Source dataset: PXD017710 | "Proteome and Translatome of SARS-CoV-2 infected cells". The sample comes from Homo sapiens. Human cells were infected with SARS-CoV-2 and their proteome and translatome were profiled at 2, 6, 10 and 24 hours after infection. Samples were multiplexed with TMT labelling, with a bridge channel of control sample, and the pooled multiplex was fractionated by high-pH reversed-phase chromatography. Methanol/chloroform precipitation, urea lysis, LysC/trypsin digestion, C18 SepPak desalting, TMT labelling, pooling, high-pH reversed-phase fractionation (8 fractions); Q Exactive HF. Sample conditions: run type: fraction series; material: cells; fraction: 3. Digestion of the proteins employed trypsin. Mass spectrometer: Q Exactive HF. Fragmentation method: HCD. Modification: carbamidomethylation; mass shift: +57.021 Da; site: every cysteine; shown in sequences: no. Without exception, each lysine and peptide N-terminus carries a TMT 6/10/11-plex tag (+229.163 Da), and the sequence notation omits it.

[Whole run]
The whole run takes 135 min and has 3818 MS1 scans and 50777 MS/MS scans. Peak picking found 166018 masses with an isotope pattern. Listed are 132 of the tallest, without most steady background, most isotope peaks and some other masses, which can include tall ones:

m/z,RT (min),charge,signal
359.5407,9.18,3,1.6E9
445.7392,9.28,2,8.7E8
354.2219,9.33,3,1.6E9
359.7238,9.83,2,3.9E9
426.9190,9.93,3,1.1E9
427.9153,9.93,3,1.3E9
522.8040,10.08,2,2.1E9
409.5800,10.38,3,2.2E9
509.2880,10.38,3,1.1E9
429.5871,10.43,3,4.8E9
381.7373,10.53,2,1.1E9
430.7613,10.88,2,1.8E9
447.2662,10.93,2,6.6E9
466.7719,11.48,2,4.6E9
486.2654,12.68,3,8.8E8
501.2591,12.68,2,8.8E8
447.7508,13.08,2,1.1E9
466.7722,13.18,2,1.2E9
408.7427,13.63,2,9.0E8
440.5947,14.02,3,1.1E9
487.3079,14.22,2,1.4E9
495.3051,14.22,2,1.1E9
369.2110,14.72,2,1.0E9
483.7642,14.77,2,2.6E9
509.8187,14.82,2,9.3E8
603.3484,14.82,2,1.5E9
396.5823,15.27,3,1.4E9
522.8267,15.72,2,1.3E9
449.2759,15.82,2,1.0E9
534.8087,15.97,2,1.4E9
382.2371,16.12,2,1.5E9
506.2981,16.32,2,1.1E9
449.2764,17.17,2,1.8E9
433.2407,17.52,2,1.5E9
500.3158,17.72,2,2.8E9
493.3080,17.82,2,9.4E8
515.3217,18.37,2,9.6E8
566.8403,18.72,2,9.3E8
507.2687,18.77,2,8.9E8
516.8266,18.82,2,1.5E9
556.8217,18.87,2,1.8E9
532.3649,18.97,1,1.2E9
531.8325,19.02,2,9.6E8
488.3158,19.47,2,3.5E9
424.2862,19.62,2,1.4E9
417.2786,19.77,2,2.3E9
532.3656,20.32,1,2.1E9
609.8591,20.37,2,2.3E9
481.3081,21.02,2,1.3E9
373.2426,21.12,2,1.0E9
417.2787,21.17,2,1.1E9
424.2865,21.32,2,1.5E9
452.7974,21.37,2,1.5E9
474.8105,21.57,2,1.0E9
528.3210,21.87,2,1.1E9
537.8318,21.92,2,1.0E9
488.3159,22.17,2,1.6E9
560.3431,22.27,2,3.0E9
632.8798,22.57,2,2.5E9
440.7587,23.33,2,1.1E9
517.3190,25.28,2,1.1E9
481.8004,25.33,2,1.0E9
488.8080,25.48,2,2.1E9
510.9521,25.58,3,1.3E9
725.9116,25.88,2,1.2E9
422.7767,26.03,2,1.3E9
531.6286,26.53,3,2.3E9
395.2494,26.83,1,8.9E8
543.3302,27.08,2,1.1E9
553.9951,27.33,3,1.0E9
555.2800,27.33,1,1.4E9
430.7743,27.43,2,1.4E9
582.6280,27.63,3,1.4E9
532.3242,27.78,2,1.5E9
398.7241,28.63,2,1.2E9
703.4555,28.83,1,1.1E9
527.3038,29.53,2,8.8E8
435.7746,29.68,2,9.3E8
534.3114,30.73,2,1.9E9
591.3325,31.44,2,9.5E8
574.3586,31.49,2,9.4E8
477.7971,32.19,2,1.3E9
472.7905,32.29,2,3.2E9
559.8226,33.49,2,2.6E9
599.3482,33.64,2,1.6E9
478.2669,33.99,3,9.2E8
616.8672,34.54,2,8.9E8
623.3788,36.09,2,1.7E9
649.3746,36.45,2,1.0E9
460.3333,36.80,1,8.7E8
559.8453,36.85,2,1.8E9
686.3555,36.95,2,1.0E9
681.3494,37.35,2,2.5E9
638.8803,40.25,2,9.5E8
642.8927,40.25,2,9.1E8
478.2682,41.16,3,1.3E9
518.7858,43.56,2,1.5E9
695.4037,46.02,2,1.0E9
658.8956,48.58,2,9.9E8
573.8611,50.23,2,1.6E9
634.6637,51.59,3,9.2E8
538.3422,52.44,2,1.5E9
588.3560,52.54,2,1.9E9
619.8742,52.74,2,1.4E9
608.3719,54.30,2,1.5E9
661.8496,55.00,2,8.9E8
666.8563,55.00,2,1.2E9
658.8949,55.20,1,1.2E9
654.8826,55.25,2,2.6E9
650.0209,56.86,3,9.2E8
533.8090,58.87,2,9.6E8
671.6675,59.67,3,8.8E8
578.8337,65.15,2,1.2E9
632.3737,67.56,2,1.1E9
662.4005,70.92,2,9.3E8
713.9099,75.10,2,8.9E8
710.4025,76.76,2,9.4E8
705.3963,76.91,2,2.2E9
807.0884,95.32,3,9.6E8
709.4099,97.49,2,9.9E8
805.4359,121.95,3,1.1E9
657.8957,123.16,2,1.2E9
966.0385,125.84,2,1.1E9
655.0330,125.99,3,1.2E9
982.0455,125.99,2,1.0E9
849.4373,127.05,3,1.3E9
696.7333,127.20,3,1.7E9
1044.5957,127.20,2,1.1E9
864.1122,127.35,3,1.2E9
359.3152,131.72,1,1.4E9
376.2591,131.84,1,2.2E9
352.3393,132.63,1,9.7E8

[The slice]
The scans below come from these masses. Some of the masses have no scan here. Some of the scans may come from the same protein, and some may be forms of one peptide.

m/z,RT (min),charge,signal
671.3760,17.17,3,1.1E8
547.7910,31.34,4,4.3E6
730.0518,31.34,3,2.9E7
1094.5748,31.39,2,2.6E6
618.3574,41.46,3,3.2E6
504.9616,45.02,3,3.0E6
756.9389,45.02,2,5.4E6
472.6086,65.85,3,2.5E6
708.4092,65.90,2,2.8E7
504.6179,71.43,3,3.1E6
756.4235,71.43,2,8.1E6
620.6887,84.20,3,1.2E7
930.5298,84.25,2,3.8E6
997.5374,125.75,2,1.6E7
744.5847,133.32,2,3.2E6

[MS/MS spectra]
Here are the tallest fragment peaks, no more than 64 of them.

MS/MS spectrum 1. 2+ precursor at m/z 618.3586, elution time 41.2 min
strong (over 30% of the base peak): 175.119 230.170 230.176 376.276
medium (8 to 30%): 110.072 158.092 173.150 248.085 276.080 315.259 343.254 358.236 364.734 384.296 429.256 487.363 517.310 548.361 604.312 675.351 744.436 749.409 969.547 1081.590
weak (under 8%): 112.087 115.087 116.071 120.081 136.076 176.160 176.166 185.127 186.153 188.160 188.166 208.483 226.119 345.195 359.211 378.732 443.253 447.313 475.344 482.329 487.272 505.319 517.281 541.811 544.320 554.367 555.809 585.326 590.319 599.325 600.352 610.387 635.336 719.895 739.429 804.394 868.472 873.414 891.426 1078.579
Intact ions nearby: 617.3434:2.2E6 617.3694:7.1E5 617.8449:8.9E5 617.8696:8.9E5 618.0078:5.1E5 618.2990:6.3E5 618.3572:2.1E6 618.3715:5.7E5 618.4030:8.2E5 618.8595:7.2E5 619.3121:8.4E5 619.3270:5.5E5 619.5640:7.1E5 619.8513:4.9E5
Proposed sequence: no peptide assigned

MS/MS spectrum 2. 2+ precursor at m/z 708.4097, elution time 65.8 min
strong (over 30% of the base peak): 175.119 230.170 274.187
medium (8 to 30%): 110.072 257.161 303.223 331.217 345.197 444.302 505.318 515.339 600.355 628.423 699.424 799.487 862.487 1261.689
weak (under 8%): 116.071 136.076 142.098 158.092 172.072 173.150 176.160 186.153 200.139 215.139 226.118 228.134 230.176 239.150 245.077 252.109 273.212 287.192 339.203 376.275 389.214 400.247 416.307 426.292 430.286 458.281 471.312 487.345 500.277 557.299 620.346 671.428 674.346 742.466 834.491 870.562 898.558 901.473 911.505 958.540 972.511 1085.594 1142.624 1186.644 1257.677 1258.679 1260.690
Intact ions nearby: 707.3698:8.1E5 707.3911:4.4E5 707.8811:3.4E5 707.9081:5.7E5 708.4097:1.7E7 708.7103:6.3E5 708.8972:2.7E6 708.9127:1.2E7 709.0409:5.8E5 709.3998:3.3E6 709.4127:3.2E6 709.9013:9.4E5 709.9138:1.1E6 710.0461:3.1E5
Proposed sequence: TIALNGVEDVR
Confidence: high
Identified fragments:
y1-17 158.092
int(NG) 172.072
y1 175.119
int(LN-28) 200.139
int(LN) 228.134
whole tag 230.170
int(ED) 245.077
y2-17 257.161
y2 274.187
a1 303.223
b1 331.217
y3 389.214
a2 416.307
b2-18 426.292
b2 444.302
a3 487.345
b3 515.339
b4 628.423
y6 674.346
b5 742.466
b6 799.487
a7 870.562
b7 898.558
y8 901.473
y9 972.511
y10 1085.594
b9 1142.624

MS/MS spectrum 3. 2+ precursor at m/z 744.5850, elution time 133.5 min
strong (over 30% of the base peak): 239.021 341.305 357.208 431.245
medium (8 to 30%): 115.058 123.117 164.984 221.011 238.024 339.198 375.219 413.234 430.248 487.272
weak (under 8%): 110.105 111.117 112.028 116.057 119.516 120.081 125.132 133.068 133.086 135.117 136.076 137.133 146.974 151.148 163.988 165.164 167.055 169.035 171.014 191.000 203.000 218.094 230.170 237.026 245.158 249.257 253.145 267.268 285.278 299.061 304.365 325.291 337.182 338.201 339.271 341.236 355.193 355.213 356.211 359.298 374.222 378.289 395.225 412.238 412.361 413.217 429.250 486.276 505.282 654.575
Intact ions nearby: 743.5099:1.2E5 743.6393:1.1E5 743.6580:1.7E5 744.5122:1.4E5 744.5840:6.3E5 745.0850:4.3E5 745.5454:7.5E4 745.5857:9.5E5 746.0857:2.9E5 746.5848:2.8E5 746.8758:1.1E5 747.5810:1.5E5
Proposed sequence: not identified

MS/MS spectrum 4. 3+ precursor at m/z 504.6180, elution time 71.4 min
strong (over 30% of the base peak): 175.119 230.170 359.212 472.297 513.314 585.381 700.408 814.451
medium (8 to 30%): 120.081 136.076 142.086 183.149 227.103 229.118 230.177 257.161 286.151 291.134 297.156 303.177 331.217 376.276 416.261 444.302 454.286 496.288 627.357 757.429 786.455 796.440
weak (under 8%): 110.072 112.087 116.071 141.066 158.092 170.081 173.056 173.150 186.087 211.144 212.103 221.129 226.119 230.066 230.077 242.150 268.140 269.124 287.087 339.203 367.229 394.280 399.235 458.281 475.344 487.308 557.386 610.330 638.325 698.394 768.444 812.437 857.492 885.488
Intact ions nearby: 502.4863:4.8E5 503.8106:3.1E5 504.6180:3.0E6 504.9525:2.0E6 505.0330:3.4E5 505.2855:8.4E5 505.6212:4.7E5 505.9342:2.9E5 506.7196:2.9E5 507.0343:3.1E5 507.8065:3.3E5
Proposed sequence: ELLDGGANPLQR
Confidence: high
Identified fragments:
imm(R-17) 112.087
y1-17 158.092
int(DG) 173.056
y1 175.119
int(PL-28) 183.149
int(AN) 186.087
int(PL) 211.144
int(NP) 212.103
int(LD) 229.118
int(DGG) 230.077
whole tag 230.170
int(LQ) 242.150
y4^2 257.161
y2-17 286.151
y2 303.177
a1 331.217
int(PLQ) 339.203
b1 359.212
y3-17 399.235
y3 416.261
a2 444.302
b2-18 454.286
b2 472.297
y4-17 496.288
y4 513.314
a3 557.386
b3 585.381
y5-17 610.330
y5 627.357
y6 698.394
b4 700.408
b5 757.429
a6 786.455
b6-18 796.440
y8 812.437
b6 814.451
a7 857.492
b7 885.488

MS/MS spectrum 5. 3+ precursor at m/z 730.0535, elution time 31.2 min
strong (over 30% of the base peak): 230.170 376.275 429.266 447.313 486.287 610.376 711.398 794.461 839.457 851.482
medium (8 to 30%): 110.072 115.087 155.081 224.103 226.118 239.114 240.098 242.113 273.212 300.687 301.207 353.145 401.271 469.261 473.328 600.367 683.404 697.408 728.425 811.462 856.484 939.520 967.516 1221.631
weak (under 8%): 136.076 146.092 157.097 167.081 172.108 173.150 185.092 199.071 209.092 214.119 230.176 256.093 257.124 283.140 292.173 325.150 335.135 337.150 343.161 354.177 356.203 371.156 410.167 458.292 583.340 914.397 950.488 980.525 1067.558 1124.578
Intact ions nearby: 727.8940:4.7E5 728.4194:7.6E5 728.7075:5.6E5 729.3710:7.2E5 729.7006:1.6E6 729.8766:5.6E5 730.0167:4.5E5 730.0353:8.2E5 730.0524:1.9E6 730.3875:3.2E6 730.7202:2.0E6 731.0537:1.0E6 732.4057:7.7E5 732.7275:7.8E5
Proposed sequence: AQGPQQQPGSEGPSYAK
Confidence: high
Identified fragments:
imm(Y) 136.076
int(GP) 155.081
int(PS-28) 157.097
int(PS-18) 167.081
int(PS) 185.092
int(PGS-18) 224.103
int(PQ) 226.118
whole tag 230.170
int(PGS) 242.113
int(QQ) 257.124
a1 273.212
int(QGP) 283.140
b1 301.207
int(PQQ) 354.177
int(PGSE) 371.156
y1 376.275
a2 401.271
b2 429.266
y2 447.313
a3 458.292
b3-17 469.261
b3 486.287
b4 583.340
y3 610.376
a5 683.404
y4 697.408
b5 711.398
y5 794.461
a6 811.462
b6 839.457
y6 851.482
a7 939.520
b7-17 950.488
b7 967.516
y7 980.525
y8 1067.558
y9 1124.578
y10 1221.631

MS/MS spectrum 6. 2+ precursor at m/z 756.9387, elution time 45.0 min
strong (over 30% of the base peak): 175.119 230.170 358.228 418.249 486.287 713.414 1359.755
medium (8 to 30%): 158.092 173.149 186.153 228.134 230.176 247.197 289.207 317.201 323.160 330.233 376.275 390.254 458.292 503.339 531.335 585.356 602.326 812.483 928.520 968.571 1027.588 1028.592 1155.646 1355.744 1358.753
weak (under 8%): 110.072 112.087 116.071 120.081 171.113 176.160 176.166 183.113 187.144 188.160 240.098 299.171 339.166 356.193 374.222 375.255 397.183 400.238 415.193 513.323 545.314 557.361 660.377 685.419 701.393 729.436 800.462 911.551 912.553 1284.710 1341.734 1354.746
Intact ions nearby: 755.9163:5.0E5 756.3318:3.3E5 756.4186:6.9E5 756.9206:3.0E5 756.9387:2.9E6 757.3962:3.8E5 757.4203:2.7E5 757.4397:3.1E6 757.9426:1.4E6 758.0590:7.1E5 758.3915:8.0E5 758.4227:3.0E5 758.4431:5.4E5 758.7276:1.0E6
Proposed sequence: QQVQVVGLQER
Confidence: high
Identified fragments:
imm(R-17) 112.087
y1-17 158.092
y1 175.119
whole tag 230.170
int(GLQ) 299.171
a1 330.233
int(QVQ) 356.193
b1 358.228
y3-17 415.193
a2 458.292
b2 486.287
a3 557.361
b3 585.356
y5 602.326
a4 685.419
y6 701.393
b4 713.414
y7 800.462
b5 812.483
b6 911.551
b6 13C 912.553
y8 928.520
b7 968.571
y9 1027.588
y9 13C 1028.592
y10 1155.646

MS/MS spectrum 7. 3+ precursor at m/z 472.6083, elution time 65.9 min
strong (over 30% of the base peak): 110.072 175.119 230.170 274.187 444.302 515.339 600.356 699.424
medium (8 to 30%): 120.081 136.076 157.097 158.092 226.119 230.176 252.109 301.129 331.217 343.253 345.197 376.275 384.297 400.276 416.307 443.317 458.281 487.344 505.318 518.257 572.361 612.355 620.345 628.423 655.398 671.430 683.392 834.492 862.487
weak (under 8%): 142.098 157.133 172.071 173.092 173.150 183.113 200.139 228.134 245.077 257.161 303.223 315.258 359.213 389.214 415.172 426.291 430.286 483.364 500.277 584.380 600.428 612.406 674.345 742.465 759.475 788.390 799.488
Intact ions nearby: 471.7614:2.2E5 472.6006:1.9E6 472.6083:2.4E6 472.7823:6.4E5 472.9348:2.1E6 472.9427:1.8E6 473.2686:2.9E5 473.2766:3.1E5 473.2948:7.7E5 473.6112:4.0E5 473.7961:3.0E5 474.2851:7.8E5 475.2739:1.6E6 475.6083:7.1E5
Same neutral mass as scan 2, in a different charge state and at about the same time. Recurring here: that scan's b3, b4, b5, b6, y1, y2, y3 and y6.
Proposed sequence: TIALNGVEDVR
Confidence: high
Identified fragments:
y1-17 158.092
y1 175.119
whole tag 230.170
y2-17 257.161
y2 274.187
a1 303.223
b1 331.217
y3 389.214
a2 416.307
b2-18 426.291
b2 444.302
a3 487.344
b3 515.339
y4 518.257
a4 600.428
b4 628.423
y6 674.345
b5 742.465
y7 788.390
b6 799.488

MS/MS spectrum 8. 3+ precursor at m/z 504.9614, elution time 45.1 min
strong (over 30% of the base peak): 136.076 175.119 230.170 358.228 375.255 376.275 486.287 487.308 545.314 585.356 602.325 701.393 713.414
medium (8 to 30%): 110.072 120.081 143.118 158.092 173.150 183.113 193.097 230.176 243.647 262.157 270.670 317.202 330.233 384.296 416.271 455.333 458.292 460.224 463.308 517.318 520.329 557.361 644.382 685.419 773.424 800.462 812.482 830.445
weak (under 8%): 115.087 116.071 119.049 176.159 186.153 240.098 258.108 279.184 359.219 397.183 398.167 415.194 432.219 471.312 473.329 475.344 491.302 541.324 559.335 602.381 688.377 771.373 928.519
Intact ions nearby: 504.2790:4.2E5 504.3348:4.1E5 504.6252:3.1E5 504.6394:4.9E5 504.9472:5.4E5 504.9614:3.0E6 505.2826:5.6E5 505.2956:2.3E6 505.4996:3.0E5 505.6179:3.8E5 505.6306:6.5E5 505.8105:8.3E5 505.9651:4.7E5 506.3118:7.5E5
The same neutral mass as scan 6, in a different charge state and at about the same time. Shared peaks include scan 6's b3, b4, b5, y1, y5, y6, y7 and y8.
Proposed sequence: QQVQVVGLQER
Confidence: high
Identified fragments:
y1-17 158.092
y1 175.119
whole tag 230.170
int(QE-18) 240.098
int(QE) 258.108
a1 330.233
b1 358.228
y3-17 415.194
y3 432.219
a2 458.292
b2 486.287
a3 557.361
b3 585.356
y5 602.325
a4 685.419
y6 701.393
b4 713.414
y7 800.462
b5 812.482
y8 928.519

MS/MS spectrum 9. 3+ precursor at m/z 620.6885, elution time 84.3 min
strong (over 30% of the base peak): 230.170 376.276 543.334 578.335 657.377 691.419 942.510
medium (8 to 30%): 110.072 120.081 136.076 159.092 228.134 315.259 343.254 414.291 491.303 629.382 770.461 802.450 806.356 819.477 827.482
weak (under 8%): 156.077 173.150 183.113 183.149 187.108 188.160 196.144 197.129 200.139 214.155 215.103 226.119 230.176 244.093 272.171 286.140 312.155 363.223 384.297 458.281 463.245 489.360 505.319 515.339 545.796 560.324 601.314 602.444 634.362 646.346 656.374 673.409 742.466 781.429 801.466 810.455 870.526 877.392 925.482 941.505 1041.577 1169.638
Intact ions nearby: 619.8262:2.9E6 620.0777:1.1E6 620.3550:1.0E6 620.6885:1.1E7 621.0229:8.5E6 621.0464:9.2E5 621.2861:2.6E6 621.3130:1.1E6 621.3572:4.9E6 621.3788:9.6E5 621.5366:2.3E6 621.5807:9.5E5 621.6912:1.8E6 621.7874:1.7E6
Proposed sequence: IAENLGDVQISDK
Confidence: high
Identified fragments:
int(DV-28) 187.108
int(NL-28) 200.139
int(DV) 215.103
int(NL) 228.134
whole tag 230.170
int(EN) 244.093
int(LGD) 286.140
a1 315.259
b1 343.254
y1 376.276
b2 414.291
y2 491.303
a3 515.339
b3 543.334
y8^2 545.796
y3-18 560.324
y3 578.335
a4 629.382
b4 657.377
y4-18 673.409
y4 691.419
a5 742.466
b5 770.461
y5-18 801.466
y5-17 802.450
b6-17 810.455
y5 819.477
b6 827.482
b7-17 925.482
b7 942.510
b8 1041.577
b9 1169.638

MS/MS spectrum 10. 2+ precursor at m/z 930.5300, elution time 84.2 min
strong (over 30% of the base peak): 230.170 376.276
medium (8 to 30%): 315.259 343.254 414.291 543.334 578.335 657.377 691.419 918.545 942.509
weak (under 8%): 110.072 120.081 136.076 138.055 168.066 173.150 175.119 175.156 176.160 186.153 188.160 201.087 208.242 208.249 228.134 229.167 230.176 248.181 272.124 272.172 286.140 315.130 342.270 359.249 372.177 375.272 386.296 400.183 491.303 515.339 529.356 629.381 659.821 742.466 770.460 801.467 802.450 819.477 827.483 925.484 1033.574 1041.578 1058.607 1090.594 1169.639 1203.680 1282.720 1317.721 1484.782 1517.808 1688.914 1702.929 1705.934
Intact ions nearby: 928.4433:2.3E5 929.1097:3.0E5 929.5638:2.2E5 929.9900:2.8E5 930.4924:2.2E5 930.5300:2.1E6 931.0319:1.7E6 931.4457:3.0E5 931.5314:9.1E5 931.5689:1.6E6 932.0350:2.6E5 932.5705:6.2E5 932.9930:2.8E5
The same neutral mass as scan 9, in a different charge state and at about the same time. The peaks in common include scan 9's b7, b8, b9, y1, y2, y3, y4 and y5.
Proposed sequence: IAENLGDVQISDK
Confidence: high
Identified fragments:
int(AE) 201.087
int(NL) 228.134
whole tag 230.170
int(GDV) 272.124
int(LGD) 286.140
int(AEN) 315.130
a1 315.259
b1 343.254
y1-17 359.249
y1 376.276
a2 386.296
int(NLGD) 400.183
b2 414.291
y2 491.303
a3 515.339
b3 543.334
y3 578.335
a4 629.381
b4 657.377
y4 691.419
a5 742.466
b5 770.460
y5-18 801.467
y5-17 802.450
y5 819.477
b6 827.483
y6 918.545
b7-17 925.484
b7 942.509
y7 1033.574
b8 1041.578
y8 1090.594
b9 1169.639
y9 1203.680
b10 1282.720
y10 1317.721
b12 1484.782
y12 1517.808

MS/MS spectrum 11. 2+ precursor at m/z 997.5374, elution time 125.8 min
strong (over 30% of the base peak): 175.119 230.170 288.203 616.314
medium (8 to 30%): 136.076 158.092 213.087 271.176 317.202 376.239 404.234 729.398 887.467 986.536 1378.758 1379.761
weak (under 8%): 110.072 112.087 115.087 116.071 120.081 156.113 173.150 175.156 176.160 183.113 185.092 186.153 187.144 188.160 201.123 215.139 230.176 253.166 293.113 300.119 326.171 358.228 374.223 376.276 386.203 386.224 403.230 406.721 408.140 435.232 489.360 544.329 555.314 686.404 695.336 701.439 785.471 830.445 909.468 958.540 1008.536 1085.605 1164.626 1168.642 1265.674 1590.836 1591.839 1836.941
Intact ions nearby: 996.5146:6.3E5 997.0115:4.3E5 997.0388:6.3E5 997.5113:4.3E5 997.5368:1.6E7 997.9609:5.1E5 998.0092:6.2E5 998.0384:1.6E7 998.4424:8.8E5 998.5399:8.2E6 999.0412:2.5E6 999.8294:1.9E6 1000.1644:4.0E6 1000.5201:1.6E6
Proposed sequence: SSPDLTGVVTIYEDLR
Confidence: high
Identified fragments:
imm(R-17) 112.087
imm(Y) 136.076
y1-17 158.092
y1 175.119
int(VT-18) 183.113
int(SP) 185.092
int(LT-28) 187.144
int(VT) 201.123
int(PD) 213.087
int(LT) 215.139
whole tag 230.170
y2-17 271.176
y2 288.203
int(YE) 293.113
int(SPD) 300.119
b1 317.202
int(PDL) 326.171
a2 376.239
y3-17 386.203
b2-18 386.224
y3 403.230
b2 404.234
int(YED) 408.140
b4 616.314
y5 695.336
b5 729.398
b6 830.445
b7 887.467
y7 909.468
a8 958.540
b8 986.536
y8 1008.536
b9 1085.605
y10 1164.626
b10-18 1168.642
y11 1265.674
y12 1378.758
y12 13C 1379.761
y14 1590.836
b13 1591.839

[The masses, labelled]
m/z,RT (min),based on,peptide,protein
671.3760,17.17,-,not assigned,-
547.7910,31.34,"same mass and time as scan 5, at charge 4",AQGPQQQPGSEGPSYAK,TIMM50
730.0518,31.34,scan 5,AQGPQQQPGSEGPSYAK,TIMM50
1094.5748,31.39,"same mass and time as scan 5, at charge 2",AQGPQQQPGSEGPSYAK,TIMM50
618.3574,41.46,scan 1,not assigned,-
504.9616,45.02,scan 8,QQVQVVGLQER,KIF2A
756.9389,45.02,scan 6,QQVQVVGLQER,KIF2A
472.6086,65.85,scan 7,TIALNGVEDVR,TIMM50
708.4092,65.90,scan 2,TIALNGVEDVR,TIMM50
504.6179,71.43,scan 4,ELLDGGANPLQR,CLPB
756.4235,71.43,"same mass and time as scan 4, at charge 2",ELLDGGANPLQR,CLPB
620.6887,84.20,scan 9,IAENLGDVQISDK,CLPB
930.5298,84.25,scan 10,IAENLGDVQISDK,CLPB
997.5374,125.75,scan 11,SSPDLTGVVTIYEDLR,TOM1
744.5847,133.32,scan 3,not assigned,-

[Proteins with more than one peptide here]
- Scans 2, 5 and 7: 2 peptides of Mitochondrial import inner membrane translocase subunit TIM50 (TIMM50, Q3ZCQ8). These scans cover residues 48-64 and 285-295 of its 353 residues.
- Scans 4, 9 and 10: 2 peptides of Mitochondrial disaggregase (CLPB, Q9H078). These scans cover residues 284-295 and 521-533 of its 707 residues.